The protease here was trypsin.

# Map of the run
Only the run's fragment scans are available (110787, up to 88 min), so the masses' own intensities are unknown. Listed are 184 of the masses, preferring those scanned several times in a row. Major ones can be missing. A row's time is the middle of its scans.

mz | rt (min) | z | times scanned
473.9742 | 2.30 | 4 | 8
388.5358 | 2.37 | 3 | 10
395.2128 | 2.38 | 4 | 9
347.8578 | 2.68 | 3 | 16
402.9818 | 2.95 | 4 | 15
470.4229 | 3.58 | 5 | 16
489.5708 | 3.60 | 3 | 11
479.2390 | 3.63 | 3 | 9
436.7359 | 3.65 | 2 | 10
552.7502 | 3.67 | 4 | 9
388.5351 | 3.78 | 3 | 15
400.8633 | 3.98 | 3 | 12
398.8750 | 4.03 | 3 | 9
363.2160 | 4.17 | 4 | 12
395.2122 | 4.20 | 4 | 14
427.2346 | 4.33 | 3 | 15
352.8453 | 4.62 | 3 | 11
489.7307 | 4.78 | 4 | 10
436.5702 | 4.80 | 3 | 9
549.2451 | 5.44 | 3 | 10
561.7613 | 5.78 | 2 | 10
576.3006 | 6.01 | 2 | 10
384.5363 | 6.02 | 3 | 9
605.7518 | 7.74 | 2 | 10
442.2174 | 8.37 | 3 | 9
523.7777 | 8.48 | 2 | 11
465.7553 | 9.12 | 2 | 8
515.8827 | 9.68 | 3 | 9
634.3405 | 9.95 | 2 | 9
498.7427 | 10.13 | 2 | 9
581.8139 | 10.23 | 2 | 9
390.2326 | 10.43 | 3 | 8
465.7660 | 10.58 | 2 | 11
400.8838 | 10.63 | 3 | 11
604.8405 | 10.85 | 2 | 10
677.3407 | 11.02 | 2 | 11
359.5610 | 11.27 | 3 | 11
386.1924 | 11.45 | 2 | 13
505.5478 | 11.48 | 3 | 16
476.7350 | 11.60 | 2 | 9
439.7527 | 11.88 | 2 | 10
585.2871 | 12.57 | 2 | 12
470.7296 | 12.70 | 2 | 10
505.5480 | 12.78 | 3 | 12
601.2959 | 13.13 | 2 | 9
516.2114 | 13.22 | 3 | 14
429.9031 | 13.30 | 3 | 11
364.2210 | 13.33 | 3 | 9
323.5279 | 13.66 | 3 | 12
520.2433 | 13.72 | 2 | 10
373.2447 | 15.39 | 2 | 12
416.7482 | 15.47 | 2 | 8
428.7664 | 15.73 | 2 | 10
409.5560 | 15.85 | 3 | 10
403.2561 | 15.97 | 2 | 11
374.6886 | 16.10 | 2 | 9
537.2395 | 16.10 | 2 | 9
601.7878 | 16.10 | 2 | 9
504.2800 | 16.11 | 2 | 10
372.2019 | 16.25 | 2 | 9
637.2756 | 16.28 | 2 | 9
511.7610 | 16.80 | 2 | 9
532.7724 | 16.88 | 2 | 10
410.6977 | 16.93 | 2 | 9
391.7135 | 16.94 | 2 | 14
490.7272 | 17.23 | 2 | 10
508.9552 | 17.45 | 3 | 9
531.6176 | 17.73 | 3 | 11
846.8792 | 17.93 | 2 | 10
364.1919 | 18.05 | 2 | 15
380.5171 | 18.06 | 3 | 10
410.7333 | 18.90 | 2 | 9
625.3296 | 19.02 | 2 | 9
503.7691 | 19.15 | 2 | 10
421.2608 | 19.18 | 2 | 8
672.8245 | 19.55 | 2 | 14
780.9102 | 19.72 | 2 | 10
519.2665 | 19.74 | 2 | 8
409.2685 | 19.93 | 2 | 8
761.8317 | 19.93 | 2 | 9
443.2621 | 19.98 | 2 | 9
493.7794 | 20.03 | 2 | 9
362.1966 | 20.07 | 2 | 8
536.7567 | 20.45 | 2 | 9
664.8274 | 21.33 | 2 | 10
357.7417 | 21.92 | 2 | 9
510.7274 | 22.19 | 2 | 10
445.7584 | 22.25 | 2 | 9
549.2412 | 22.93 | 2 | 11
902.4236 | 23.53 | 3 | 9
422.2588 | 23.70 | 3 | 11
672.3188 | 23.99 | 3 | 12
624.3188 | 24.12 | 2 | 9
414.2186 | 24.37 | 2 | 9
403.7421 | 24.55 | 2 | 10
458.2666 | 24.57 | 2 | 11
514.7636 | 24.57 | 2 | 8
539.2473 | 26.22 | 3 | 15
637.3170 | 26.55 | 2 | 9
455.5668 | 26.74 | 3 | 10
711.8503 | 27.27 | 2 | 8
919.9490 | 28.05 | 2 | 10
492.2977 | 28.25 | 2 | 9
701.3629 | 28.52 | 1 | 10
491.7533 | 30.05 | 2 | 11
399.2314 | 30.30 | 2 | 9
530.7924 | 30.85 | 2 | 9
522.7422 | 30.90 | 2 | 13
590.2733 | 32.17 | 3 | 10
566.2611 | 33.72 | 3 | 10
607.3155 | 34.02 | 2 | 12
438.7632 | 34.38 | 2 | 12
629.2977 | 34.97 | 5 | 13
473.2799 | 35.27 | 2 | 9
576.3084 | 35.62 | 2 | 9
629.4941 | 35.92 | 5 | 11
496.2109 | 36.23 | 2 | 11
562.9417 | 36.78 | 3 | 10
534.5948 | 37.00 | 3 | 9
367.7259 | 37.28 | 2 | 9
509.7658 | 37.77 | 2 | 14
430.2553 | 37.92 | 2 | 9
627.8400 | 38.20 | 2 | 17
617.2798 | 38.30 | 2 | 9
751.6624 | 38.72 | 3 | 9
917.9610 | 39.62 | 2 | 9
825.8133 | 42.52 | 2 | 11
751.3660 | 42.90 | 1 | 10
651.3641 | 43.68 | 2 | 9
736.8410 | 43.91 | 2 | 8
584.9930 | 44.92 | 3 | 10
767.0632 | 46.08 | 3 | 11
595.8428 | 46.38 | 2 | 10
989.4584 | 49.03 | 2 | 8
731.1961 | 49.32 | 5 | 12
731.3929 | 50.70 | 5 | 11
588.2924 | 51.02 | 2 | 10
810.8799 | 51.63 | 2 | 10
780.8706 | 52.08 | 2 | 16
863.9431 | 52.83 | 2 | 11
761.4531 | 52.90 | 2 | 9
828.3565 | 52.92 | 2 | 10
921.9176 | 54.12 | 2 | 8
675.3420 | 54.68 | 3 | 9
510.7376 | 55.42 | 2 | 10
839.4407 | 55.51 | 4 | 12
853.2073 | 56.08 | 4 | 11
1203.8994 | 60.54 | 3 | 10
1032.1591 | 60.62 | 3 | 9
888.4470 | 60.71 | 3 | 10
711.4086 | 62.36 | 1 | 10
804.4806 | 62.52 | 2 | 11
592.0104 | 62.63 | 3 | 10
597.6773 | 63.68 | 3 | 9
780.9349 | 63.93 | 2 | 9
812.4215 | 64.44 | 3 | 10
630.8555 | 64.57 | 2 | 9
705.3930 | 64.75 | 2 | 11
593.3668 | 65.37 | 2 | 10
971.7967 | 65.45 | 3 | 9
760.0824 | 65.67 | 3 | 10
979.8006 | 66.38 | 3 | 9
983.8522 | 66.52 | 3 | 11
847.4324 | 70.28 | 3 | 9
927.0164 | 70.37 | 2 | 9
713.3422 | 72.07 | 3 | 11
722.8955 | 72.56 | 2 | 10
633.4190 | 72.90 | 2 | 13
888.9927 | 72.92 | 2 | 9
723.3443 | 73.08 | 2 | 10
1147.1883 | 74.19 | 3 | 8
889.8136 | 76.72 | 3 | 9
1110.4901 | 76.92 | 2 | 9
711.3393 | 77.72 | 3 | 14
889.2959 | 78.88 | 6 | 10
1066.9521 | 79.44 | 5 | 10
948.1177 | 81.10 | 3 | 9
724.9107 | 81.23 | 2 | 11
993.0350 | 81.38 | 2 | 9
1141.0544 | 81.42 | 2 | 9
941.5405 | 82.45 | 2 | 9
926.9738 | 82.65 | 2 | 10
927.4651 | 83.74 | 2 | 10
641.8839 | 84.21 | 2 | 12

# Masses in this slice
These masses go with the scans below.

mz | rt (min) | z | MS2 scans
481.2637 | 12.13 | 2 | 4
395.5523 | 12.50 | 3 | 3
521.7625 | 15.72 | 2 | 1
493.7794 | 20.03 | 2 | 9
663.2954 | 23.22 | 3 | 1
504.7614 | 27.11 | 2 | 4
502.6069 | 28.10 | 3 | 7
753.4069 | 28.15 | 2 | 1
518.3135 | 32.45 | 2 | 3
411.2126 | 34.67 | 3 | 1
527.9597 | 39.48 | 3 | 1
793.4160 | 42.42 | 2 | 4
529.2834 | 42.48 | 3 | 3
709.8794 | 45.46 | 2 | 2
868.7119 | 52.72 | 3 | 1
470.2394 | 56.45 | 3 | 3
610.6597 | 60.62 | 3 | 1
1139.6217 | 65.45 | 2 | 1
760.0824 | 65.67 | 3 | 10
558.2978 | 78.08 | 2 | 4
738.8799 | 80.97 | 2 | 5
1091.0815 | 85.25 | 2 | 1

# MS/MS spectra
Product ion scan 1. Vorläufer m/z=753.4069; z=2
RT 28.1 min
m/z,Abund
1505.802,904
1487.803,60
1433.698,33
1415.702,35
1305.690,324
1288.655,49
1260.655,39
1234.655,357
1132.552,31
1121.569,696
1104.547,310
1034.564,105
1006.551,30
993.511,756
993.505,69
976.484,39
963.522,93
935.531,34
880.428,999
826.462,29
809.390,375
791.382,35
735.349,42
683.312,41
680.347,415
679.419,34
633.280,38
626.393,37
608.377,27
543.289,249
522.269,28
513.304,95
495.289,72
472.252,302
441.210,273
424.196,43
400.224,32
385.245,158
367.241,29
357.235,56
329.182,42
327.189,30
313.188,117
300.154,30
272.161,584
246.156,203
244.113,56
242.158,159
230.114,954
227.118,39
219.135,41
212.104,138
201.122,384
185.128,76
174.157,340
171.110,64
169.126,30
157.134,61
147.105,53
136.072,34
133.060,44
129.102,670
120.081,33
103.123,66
Top hit: SLALQIAEHAPEAR
Assignment confidence: 0.99
Fragment matches: 157.134 -> internal LA-CO, 185.128 -> internal LA, 201.122 -> b2, 246.156 -> y2, 272.161 -> b3, 313.188 -> internal ALQ, 385.245 -> b4, 472.252 -> y4, 495.289 -> b5-H2O, 513.304 -> b5, 543.289 -> y5, 608.377 -> b6-H2O, 626.393 -> b6, 679.419 -> b7-H2O, 680.347 -> y6, 791.382 -> y7-H2O, 809.390 -> y7, 826.462 -> b8, 880.428 -> y8, 935.531 -> a9, 963.522 -> b9, 976.484 -> y9-NH3, 993.511 -> y9, 1034.564 -> b10, 1104.547 -> y10-NH3, 1121.569 -> y10, 1234.655 -> y11, 1260.655 -> b12, 1288.655 -> y12-NH3, 1305.690 -> y12, 1505.802 -> precursor

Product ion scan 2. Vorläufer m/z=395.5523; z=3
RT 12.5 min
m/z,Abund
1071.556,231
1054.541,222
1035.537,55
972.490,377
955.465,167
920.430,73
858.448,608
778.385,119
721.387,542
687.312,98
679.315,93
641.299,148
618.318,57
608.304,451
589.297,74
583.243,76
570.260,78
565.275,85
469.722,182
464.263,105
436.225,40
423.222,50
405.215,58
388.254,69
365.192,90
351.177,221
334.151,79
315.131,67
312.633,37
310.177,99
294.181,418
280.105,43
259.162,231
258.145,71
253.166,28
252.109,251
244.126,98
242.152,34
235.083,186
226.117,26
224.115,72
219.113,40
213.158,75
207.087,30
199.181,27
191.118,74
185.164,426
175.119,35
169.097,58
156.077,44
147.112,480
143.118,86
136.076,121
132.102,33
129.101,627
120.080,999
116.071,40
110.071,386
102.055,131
Top hit: LVNHLANEFK
Assignment confidence: 0.99
Fragment matches: 102.055 -> E immonium, 110.071 -> H immonium, 120.080 -> F immonium, 129.101 -> y1-H2O, 147.112 -> y1, 185.164 -> a2, 213.158 -> b2, 224.115 -> internal NH-CO, 252.109 -> internal NH, 294.181 -> y2, 310.177 -> b3-NH3, 315.131 -> internal ANE, 351.177 -> internal VNH, 365.192 -> internal NHL, 405.215 -> y3-H2O, 423.222 -> y3, 464.263 -> b4, 608.304 -> y5, 721.387 -> y6, 858.448 -> y7, 955.465 -> y8-NH3, 972.490 -> y8, 1054.541 -> y9-NH3, 1071.556 -> y9

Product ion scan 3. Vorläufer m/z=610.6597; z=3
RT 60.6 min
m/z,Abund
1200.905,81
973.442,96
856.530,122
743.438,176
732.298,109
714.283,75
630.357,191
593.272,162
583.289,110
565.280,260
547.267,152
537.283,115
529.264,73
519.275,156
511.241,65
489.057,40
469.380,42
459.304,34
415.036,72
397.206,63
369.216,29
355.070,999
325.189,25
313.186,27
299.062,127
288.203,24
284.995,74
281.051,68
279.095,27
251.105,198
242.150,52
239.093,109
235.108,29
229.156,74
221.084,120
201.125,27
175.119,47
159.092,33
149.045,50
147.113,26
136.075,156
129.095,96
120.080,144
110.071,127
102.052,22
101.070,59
Top hit: THYNESLQLINDLLR with an M+1 precursor
Assignment confidence: 0.90
Fragment matches: 101.070 -> Q immonium, 110.071 -> H immonium, 136.075 -> Y immonium, 175.119 -> y1, 288.203 -> y2, 630.357 -> y5, 714.283 -> b6-H2O, 732.298 -> b6, 743.438 -> y6, 856.530 -> y7, 973.442 -> b8

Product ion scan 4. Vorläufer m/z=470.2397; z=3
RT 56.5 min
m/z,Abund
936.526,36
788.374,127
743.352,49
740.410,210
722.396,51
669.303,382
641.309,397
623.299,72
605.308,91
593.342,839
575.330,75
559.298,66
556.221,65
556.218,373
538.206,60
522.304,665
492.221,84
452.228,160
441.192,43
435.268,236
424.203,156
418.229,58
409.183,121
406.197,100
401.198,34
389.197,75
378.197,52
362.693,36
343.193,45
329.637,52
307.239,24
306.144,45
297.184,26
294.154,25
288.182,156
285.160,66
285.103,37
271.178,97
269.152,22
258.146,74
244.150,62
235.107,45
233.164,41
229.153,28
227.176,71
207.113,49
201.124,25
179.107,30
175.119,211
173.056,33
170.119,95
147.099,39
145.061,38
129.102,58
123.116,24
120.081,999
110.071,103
Top hit: N(deam)GVHM(ox)IFASFIR
Assignment confidence: 0.98
Fragment matches: 110.071 -> H immonium, 120.081 -> F immonium, 145.061 -> a2, 173.056 -> b2, 175.119 -> y1, 207.113 -> internal SF-CO, 235.107 -> internal SF, 271.178 -> y2-NH3, 285.103 -> internal HM(ox), 294.154 -> internal GVH, 306.144 -> internal FAS, 409.183 -> b4, 435.268 -> y3, 441.192 -> internal GVHM(ox), 492.221 -> b5-CH4SO, 522.304 -> y4, 538.206 -> b5-H2O, 556.218 -> b5, 575.330 -> y5-H2O, 593.342 -> y5, 605.308 -> b6-CH4SO, 641.309 -> a6, 669.303 -> b6, 722.396 -> y6-H2O, 740.410 -> y6, 936.526 -> y8-CH4SO

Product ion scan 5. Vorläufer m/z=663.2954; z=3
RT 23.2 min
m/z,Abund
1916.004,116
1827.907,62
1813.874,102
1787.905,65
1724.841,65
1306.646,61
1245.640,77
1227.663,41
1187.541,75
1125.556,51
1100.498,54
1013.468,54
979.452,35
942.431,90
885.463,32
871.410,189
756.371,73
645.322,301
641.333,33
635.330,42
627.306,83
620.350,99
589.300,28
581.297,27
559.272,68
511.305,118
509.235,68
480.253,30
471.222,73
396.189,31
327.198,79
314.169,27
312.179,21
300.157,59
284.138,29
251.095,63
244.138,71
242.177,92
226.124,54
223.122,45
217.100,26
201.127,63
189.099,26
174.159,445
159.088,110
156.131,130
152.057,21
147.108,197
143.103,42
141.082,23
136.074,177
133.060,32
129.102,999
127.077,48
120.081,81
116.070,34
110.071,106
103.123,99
Top hit: QAWSYYSSAADDEVTHR with an M+2 precursor
Assignment confidence: 0.90
Fragment matches: 110.071 -> H immonium, 136.074 -> Y immonium, 312.179 -> y2, 641.333 -> y5, 756.371 -> y6, 942.431 -> y8, 1013.468 -> y9, 1100.498 -> y10, 1187.541 -> y11

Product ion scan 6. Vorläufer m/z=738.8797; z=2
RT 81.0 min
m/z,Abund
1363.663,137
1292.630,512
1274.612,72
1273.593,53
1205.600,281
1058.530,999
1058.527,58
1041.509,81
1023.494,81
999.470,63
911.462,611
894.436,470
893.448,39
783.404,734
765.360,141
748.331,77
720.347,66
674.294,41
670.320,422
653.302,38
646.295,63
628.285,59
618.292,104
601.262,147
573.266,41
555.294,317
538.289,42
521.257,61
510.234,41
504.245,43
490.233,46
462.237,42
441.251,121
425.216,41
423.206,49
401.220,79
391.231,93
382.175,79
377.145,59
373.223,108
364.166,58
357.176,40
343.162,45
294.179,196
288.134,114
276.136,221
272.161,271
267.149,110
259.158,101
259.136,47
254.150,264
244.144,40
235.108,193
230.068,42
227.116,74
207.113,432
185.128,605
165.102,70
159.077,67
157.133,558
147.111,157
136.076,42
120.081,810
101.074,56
Top hit: LASFFQLDNFFK
Assignment confidence: 0.99
Fragment matches: 120.081 -> F immonium, 147.111 -> y1, 157.133 -> a2, 159.077 -> internal AS, 185.128 -> b2, 207.113 -> internal SF-CO, 235.108 -> internal SF, 254.150 -> b3-H2O, 272.161 -> b3, 276.136 -> internal FQ, 294.179 -> y2, 343.162 -> internal LDN, 357.176 -> internal QLD, 364.166 -> internal SFF-H2O, 377.145 -> internal DNF, 382.175 -> internal SFF, 401.220 -> b4-H2O, 423.206 -> internal FFQ, 441.251 -> y3, 504.245 -> internal FQLD, 510.234 -> internal SFFQ, 521.257 -> y8-NH3^2, 555.294 -> y4, 670.320 -> y5, 783.404 -> y6, 893.448 -> y7-H2O, 894.436 -> y7-NH3, 911.462 -> y7, 1041.509 -> y8-NH3, 1058.530 -> y8, 1205.600 -> y9, 1274.612 -> y10-H2O, 1292.630 -> y10, 1363.663 -> y11

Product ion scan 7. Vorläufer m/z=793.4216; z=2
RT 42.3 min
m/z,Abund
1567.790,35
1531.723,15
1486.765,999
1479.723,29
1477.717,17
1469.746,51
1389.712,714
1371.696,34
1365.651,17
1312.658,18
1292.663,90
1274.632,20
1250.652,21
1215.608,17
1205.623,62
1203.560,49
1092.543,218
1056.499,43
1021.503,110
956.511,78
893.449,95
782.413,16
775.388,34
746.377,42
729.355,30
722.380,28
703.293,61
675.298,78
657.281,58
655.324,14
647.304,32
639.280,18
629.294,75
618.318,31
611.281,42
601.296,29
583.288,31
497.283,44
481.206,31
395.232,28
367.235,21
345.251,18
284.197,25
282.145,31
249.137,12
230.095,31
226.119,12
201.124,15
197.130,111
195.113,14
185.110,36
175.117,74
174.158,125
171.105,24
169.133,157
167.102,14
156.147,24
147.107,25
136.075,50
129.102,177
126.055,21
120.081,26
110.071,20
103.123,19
Top hit: VPPSIAQFQNTLDR
Assignment confidence: 0.99
Fragment matches: 120.081 -> F immonium, 169.133 -> a2, 175.117 -> y1, 195.113 -> internal PP, 197.130 -> b2, 201.124 -> internal SI, 282.145 -> internal PPS, 395.232 -> internal PPSI, 601.296 -> y5-NH3, 618.318 -> y5, 729.355 -> y6-NH3, 746.377 -> y6, 893.449 -> y7, 1021.503 -> y8, 1092.543 -> y9, 1205.623 -> y10, 1274.632 -> y11-H2O, 1292.663 -> y11, 1371.696 -> y12-H2O, 1389.712 -> y12, 1469.746 -> y13-NH3, 1486.765 -> y13

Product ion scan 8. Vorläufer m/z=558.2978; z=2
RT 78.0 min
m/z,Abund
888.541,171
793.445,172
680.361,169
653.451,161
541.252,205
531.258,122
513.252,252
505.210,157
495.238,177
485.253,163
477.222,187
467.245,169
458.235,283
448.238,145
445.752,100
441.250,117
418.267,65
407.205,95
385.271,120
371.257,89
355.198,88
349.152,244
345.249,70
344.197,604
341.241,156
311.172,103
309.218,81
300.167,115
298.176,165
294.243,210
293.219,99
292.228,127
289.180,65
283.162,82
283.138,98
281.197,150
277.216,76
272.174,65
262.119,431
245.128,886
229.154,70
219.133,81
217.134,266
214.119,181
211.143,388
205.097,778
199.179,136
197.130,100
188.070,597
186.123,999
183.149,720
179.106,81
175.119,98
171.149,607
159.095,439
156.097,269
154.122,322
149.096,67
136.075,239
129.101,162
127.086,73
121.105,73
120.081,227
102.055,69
Top hit: NVPFVPISGW
Assignment confidence: 0.99
Fragment matches: 120.081 -> F immonium, 186.123 -> a2, 205.097 -> y1, 214.119 -> b2, 262.119 -> y2, 298.176 -> internal PIS, 311.172 -> b3, 344.197 -> internal VPF, 349.152 -> y3, 355.198 -> internal PISG, 441.250 -> internal PFVP, 458.235 -> b4

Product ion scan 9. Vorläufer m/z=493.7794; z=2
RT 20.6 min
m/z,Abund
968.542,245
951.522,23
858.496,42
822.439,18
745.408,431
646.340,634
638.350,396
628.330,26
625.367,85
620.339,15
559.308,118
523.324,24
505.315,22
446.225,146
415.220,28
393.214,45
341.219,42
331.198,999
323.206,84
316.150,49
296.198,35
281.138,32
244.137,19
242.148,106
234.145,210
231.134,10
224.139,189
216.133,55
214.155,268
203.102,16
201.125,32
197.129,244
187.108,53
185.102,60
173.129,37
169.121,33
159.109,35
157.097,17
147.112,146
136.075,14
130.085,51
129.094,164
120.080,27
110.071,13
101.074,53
Top hit: QLVSLDPSK
Assignment confidence: 0.99
Fragment matches: 130.085 -> y1-NH3, 147.112 -> y1, 173.129 -> internal SL-CO, 187.108 -> internal VS, 201.125 -> internal SL, 214.155 -> a2, 216.133 -> y2-H2O, 224.139 -> b2-H2O, 234.145 -> y2, 242.148 -> b2, 316.150 -> internal SLD, 323.206 -> b3-H2O, 331.198 -> y3, 341.219 -> b3, 415.220 -> internal VSLD, 446.225 -> y4, 523.324 -> b5-H2O, 559.308 -> y5, 628.330 -> y6-H2O, 638.350 -> b6-H2O, 646.340 -> y6, 745.408 -> y7, 822.439 -> b8-H2O, 858.496 -> y8

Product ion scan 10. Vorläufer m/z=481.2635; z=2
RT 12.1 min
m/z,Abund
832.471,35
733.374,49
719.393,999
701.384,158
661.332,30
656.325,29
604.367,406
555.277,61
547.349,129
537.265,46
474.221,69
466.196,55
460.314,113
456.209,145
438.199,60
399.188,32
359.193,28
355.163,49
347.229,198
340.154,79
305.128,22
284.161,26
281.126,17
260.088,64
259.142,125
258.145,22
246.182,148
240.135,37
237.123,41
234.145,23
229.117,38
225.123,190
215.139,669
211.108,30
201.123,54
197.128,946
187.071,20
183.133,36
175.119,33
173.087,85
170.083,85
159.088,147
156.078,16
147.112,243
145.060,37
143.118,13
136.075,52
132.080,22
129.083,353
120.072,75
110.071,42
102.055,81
Top hit: EIDGSLTVK
Assignment confidence: 0.99
Fragment matches: 102.055 -> a1, 145.060 -> internal GS, 147.112 -> y1, 201.123 -> internal SL, 215.139 -> a2, 225.123 -> b2-H2O, 229.117 -> internal ID, 240.135 -> internal GSL-H2O, 246.182 -> y2, 258.145 -> internal GSL, 260.088 -> internal DGS, 340.154 -> b3-H2O, 347.229 -> y3, 359.193 -> internal GSLT, 460.314 -> y4, 547.349 -> y5, 604.367 -> y6, 701.384 -> y7-H2O, 719.393 -> y7, 832.471 -> y8

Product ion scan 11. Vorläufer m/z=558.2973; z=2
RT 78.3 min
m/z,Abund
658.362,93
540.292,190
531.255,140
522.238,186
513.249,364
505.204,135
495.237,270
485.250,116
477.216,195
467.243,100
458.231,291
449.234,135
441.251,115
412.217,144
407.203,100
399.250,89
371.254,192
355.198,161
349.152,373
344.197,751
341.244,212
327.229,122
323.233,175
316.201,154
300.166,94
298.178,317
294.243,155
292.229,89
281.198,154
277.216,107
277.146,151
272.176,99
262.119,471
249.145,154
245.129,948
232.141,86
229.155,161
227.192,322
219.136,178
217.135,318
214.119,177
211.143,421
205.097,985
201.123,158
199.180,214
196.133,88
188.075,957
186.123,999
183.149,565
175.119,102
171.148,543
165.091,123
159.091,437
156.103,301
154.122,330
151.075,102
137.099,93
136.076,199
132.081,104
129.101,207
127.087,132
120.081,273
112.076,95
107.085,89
The same precursor as scan 8 and at about the same time. Recurring here: that scan's b2, y1, y2 and y3.
Top hit: NVPFVPISGW
Assignment confidence: 0.99
Fragment matches: 120.081 -> F immonium, 159.091 -> W immonium, 186.123 -> a2, 205.097 -> y1, 214.119 -> b2, 262.119 -> y2, 298.178 -> internal PIS, 344.197 -> internal VPF, 349.152 -> y3, 355.198 -> internal PISG, 441.251 -> internal PFVP, 540.292 -> b5-NH3, 658.362 -> y6

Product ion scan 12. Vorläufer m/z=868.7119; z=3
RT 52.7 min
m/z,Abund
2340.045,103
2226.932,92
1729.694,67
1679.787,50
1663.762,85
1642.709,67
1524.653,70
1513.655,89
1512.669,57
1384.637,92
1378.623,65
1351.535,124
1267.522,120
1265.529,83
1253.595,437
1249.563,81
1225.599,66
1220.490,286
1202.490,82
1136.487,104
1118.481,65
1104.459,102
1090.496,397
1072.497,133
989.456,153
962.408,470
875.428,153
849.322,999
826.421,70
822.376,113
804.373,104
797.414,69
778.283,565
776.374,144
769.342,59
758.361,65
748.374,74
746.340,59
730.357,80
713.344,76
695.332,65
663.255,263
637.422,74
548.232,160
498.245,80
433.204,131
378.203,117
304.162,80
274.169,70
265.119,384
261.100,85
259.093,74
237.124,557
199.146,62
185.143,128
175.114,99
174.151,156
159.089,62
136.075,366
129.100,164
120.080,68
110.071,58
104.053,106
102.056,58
Top hit: TYIFGGHVSQYMEELADDDEER
Assignment confidence: 0.99
Fragment matches: 102.056 -> E immonium, 104.053 -> M immonium, 110.071 -> H immonium, 120.080 -> F immonium, 136.075 -> Y immonium, 237.124 -> a2, 259.093 -> internal EE, 265.119 -> b2, 304.162 -> y2, 378.203 -> b3, 433.204 -> y3, 548.232 -> y4, 663.255 -> y5, 748.374 -> a7, 758.361 -> b7-H2O, 776.374 -> b7, 778.283 -> y6, 849.322 -> y7, 962.408 -> y8, 1202.490 -> y10-H2O, 1220.490 -> y10, 1225.599 -> a11, 1253.595 -> b11, 1351.535 -> y11, 1384.637 -> b12, 1642.709 -> b14, 1729.694 -> y14, 2226.932 -> y19

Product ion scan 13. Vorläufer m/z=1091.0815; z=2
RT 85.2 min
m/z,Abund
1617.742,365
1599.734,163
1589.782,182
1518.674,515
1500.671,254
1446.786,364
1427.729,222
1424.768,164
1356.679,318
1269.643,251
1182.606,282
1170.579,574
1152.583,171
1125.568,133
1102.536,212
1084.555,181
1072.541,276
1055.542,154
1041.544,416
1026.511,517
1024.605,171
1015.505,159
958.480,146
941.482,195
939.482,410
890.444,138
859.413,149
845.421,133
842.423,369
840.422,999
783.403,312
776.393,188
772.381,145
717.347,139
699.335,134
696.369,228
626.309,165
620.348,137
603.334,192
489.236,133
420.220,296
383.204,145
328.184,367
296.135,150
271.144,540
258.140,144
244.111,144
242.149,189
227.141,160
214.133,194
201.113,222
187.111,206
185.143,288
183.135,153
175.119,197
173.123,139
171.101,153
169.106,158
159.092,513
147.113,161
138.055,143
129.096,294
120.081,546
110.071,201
Top hit: ITWLLEELGVPYEVVEYK with an M+1 precursor
Assignment confidence: 0.55
Not ruled out: TRPELRAWEERPREAQR with an M+1 precursor - 0.15; something else - 0.30
More than one peptide fits the precursor and some of the fragments.
Fragment matches (top candidate): 147.113 -> y1, 159.092 -> W immonium, 383.204 -> b3-H2O, 1026.511 -> y8, 1125.568 -> y9, 1182.606 -> y10

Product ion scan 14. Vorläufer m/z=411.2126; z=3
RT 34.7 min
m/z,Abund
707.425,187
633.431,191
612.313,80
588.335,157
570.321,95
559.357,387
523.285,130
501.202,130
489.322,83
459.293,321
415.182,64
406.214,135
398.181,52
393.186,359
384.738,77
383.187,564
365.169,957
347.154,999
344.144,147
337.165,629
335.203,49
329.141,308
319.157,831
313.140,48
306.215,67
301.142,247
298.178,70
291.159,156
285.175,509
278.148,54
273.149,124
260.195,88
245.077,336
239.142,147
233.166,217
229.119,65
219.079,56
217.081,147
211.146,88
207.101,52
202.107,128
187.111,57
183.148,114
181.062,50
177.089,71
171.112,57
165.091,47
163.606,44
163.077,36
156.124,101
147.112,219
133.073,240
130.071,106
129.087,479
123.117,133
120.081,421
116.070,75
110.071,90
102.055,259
Top hit: DEVADLEAAGIK with an M+1 precursor
Assignment confidence: 0.90
Fragment matches: 102.055 -> E immonium, 147.112 -> y1, 217.081 -> a2, 245.077 -> b2, 260.195 -> y2, 344.144 -> b3, 415.182 -> b4, 459.293 -> y5, 570.321 -> y6-H2O, 588.335 -> y6

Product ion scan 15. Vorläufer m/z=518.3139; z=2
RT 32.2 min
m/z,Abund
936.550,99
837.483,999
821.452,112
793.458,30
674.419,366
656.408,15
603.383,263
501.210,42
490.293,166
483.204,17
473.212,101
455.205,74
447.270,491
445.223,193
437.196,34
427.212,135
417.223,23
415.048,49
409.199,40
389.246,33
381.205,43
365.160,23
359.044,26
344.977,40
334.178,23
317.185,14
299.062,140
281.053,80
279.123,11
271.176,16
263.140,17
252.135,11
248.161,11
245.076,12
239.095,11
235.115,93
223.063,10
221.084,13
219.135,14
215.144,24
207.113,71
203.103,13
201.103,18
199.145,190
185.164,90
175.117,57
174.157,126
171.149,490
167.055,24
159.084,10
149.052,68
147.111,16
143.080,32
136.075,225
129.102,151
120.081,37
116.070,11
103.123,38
Top hit: VVYALTTIR
Assignment confidence: 0.99
Fragment matches: 136.075 -> Y immonium, 171.149 -> a2, 175.117 -> y1, 199.145 -> b2, 203.103 -> internal TT, 263.140 -> internal VY, 271.176 -> y2-NH3, 334.178 -> internal VYA, 389.246 -> y3, 490.293 -> y4, 603.383 -> y5, 656.408 -> y6-H2O, 674.419 -> y6, 837.483 -> y7, 936.550 -> y8

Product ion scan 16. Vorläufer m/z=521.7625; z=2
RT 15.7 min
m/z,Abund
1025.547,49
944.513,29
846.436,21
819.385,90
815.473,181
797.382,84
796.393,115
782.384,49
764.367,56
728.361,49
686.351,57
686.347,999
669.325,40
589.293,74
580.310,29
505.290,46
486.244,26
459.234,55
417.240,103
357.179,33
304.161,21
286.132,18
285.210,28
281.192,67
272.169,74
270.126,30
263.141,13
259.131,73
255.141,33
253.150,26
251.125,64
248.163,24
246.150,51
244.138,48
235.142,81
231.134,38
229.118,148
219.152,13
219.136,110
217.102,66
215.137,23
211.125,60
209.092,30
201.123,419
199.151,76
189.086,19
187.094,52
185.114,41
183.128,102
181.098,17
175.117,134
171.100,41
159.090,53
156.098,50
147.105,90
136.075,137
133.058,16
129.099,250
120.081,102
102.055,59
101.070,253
Top hit: DLQPGDLER
Assignment confidence: 0.99
Fragment matches: 101.070 -> Q immonium, 102.055 -> E immonium, 175.117 -> y1, 201.123 -> a2, 229.118 -> b2, 304.161 -> y2, 357.179 -> b3, 417.240 -> y3, 589.293 -> y5, 669.325 -> y6-NH3, 686.347 -> y6, 796.393 -> y7-H2O, 797.382 -> y7-NH3

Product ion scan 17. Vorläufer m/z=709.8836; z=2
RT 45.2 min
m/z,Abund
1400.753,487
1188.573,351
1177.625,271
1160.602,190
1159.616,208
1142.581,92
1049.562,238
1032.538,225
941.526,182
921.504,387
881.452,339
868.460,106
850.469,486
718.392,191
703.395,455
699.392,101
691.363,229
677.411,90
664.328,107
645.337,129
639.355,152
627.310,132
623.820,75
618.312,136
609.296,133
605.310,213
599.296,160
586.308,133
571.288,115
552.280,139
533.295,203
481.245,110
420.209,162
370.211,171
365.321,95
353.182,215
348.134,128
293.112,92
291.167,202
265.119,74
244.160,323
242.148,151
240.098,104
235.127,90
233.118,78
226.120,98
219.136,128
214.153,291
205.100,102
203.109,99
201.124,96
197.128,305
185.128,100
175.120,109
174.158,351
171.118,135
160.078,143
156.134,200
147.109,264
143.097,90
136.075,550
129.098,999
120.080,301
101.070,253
Top hit: QLQQAFGLLEGSK
Assignment confidence: 0.99
Fragment matches: 101.070 -> a1, 120.080 -> F immonium, 214.153 -> a2, 242.148 -> b2, 291.167 -> y3, 353.182 -> b3-NH3, 370.211 -> b3, 420.209 -> y4, 481.245 -> b4-NH3, 533.295 -> y5, 552.280 -> b5-NH3, 703.395 -> y7, 850.469 -> y8, 868.460 -> b8-H2O, 921.504 -> y9, 1032.538 -> y10-NH3, 1049.562 -> y10, 1159.616 -> y11-H2O, 1160.602 -> y11-NH3, 1177.625 -> y11

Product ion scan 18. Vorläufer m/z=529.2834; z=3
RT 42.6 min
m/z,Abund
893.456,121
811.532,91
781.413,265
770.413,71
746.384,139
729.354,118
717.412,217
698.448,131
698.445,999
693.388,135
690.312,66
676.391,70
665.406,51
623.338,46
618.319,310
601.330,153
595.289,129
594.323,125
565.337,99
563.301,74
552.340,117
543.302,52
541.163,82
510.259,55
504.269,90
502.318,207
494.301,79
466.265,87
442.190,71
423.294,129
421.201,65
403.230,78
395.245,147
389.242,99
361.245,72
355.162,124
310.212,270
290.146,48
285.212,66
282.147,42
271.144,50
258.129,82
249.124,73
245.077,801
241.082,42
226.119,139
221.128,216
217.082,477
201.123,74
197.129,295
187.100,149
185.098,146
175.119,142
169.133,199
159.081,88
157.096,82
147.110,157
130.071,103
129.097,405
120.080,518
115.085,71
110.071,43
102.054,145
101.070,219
Same neutral mass as scan 7, at another charge and at about the same time. Recurring here: that scan's b2, y1, y5, y6 and y7.
Top hit: VPPSIAQFQNTLDR
Assignment confidence: 0.99
Fragment matches: 101.070 -> Q immonium, 120.080 -> F immonium, 169.133 -> a2, 175.119 -> y1, 197.129 -> b2, 282.147 -> internal PPS, 290.146 -> y2, 403.230 -> y3, 466.265 -> internal PPSIA, 494.301 -> b5, 504.269 -> y4, 565.337 -> b6, 594.323 -> y10-H2O^2, 618.319 -> y5, 693.388 -> b7, 729.354 -> y6-NH3, 746.384 -> y6, 893.456 -> y7

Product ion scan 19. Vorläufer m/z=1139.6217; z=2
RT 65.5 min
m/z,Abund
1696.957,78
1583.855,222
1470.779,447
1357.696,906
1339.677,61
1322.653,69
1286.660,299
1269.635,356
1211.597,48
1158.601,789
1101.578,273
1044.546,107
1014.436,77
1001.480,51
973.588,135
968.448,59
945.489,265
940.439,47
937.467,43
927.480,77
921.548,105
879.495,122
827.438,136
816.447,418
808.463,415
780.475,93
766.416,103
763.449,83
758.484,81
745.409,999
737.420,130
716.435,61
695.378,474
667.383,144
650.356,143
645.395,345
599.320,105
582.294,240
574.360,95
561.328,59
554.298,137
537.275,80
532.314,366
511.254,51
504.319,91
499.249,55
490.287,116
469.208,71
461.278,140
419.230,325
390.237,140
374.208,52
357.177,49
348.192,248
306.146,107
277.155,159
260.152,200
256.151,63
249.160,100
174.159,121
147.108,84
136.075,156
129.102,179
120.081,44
Top hit: YLAAYLLIAQGGVEAPSATEIK
Assignment confidence: 0.99
Fragment matches: 129.102 -> y1-H2O, 136.075 -> Y immonium, 249.160 -> a2, 277.155 -> b2, 306.146 -> internal AAY, 348.192 -> b3, 357.177 -> internal GVEA, 390.237 -> internal YLL, 419.230 -> b4, 461.278 -> internal AYLL, 490.287 -> y4, 554.298 -> a5, 561.328 -> y5, 582.294 -> b5, 667.383 -> a6, 695.378 -> b6, 745.409 -> y7, 808.463 -> b7, 816.447 -> y8, 921.548 -> b8, 927.480 -> y9-H2O, 945.489 -> y9, 1101.578 -> y11, 1158.601 -> y12, 1269.635 -> y13-NH3, 1286.660 -> y13, 1339.677 -> y14-H2O, 1357.696 -> y14, 1470.779 -> y15, 1583.855 -> y16, 1696.957 -> y17

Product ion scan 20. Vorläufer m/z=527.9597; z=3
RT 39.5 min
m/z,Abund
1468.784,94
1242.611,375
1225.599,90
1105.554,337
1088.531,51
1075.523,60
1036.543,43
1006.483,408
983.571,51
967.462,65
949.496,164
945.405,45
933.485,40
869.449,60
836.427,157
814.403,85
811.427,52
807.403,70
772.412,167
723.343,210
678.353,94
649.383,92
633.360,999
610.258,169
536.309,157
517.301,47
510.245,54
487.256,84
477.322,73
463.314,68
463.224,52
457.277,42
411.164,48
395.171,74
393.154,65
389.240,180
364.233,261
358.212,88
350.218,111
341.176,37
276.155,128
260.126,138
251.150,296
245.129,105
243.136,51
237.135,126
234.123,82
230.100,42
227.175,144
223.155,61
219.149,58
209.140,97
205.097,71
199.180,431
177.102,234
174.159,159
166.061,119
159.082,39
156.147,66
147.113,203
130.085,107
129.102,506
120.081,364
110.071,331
Top hit: ILIHVGSNDPFLEK
Assignment confidence: 0.99
Fragment matches: 110.071 -> H immonium, 120.081 -> F immonium, 129.102 -> y1-H2O, 130.085 -> y1-NH3, 147.113 -> y1, 199.180 -> a2, 209.140 -> internal HV-CO, 223.155 -> internal IH-CO, 227.175 -> b2, 237.135 -> internal HV, 243.136 -> internal LE, 245.129 -> internal PF, 251.150 -> internal IH, 276.155 -> y2, 350.218 -> internal IHV, 358.212 -> internal PFL, 364.233 -> internal LIH, 389.240 -> y3, 477.322 -> b4, 487.256 -> internal PFLE, 536.309 -> y4, 633.360 -> y5, 678.353 -> y12^2, 949.496 -> b9, 1006.483 -> y9, 1088.531 -> y10-NH3, 1105.554 -> y10, 1225.599 -> y11-NH3, 1242.611 -> y11, 1468.784 -> y13

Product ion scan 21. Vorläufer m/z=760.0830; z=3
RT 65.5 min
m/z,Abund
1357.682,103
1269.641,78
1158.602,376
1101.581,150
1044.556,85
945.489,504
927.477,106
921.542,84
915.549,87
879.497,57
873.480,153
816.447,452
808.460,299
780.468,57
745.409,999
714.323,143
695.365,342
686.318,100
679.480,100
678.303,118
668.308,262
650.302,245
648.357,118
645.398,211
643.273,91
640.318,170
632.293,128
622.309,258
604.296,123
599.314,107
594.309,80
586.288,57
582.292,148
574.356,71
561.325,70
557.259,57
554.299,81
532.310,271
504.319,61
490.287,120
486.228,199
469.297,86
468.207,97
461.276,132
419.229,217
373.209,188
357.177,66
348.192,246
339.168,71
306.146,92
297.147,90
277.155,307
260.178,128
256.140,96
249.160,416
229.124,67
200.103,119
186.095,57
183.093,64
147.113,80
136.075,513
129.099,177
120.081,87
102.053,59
Same neutral mass as scan 19, at another charge and at about the same time. Recurring here: that scan's b8, y4, y5, y7, y8, y9, y11 and y12.
Top hit: YLAAYLLIAQGGVEAPSATEIK
Assignment confidence: 0.99
Fragment matches: 136.075 -> Y immonium, 147.113 -> y1, 200.103 -> internal AQ, 249.160 -> a2, 277.155 -> b2, 306.146 -> internal AAY, 348.192 -> b3, 357.177 -> internal GVEA, 373.209 -> y7^2, 419.229 -> b4, 461.276 -> internal AYLL, 490.287 -> y4, 554.299 -> a5, 561.325 -> y5, 582.292 -> b5, 648.357 -> y6, 745.409 -> y7, 780.468 -> a7, 808.460 -> b7, 816.447 -> y8, 921.542 -> b8, 927.477 -> y9-H2O, 945.489 -> y9, 1044.556 -> y10, 1101.581 -> y11, 1158.602 -> y12, 1269.641 -> y13-NH3

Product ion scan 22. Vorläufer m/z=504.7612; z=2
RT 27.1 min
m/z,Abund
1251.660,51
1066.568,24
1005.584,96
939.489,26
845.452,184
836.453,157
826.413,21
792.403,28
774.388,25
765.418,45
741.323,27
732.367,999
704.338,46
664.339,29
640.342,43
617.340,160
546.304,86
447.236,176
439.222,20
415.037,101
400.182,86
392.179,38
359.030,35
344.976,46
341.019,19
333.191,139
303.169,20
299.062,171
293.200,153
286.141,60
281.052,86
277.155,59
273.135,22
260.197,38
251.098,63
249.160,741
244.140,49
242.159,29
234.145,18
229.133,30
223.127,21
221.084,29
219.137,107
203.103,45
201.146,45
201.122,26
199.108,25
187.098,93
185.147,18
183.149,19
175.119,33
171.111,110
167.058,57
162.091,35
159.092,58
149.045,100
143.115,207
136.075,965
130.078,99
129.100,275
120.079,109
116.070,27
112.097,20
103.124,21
Top hit: YIDAVNWK
Assignment confidence: 0.99
Fragment matches: 136.075 -> Y immonium, 159.092 -> W immonium, 171.111 -> internal AV, 249.160 -> a2, 277.155 -> b2, 286.141 -> internal DAV, 333.191 -> y2, 392.179 -> b3, 400.182 -> internal DAVN, 447.236 -> y3, 546.304 -> y4, 617.340 -> y5, 732.367 -> y6, 845.452 -> y7

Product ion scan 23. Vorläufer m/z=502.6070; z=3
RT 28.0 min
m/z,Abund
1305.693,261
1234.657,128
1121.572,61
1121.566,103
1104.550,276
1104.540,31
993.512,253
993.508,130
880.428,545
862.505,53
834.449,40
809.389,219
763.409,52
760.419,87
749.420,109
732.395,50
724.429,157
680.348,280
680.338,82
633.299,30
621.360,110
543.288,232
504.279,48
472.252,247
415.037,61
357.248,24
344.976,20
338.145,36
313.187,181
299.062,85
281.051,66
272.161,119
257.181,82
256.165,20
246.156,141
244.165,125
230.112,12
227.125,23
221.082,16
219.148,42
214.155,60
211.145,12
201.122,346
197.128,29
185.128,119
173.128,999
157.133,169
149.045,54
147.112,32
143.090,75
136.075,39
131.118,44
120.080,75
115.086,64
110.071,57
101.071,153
Same neutral mass as scan 1, in a different charge state and at about the same time. Shared peaks include scan 1's y5, y6, y7, y8, y9, y10, y11 and y12.
Top hit: SLALQIAEHAPEAR
Assignment confidence: 0.99
Fragment matches: 101.071 -> Q immonium, 110.071 -> H immonium, 157.133 -> internal LA-CO, 173.128 -> a2, 185.128 -> internal LA, 201.122 -> b2, 244.165 -> a3, 246.156 -> y2, 272.161 -> b3, 313.187 -> internal ALQ, 338.145 -> internal AEH, 472.252 -> y4, 543.288 -> y5, 680.348 -> y6, 809.389 -> y7, 880.428 -> y8, 993.512 -> y9, 1104.540 -> y10-NH3, 1121.572 -> y10, 1234.657 -> y11, 1305.693 -> y12

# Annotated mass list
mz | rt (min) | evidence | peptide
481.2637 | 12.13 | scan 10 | EIDGSLTVK
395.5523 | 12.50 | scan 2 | LVNHLANEFK
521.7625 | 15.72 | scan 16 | DLQPGDLER
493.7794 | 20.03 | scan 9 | QLVSLDPSK
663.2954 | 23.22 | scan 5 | QAWSYYSSAADDEVTHR with an M+2 precursor
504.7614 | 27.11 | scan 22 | YIDAVNWK
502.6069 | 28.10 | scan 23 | SLALQIAEHAPEAR
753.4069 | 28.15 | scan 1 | SLALQIAEHAPEAR
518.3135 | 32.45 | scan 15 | VVYALTTIR
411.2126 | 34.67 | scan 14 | DEVADLEAAGIK with an M+1 precursor
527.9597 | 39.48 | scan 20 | ILIHVGSNDPFLEK
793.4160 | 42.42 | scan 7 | VPPSIAQFQNTLDR
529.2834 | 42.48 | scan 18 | VPPSIAQFQNTLDR
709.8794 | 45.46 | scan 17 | QLQQAFGLLEGSK
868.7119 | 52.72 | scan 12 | TYIFGGHVSQYMEELADDDEER
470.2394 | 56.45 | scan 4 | N(deam)GVHM(ox)IFASFIR
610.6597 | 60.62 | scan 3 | THYNESLQLINDLLR with an M+1 precursor
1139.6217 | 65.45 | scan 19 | YLAAYLLIAQGGVEAPSATEIK
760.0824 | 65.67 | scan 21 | YLAAYLLIAQGGVEAPSATEIK
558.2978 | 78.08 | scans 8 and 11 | NVPFVPISGW
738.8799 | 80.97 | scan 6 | LASFFQLDNFFK
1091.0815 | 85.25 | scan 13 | ITWLLEELGVPYEVVEYK with an M+1 precursor (uncertain)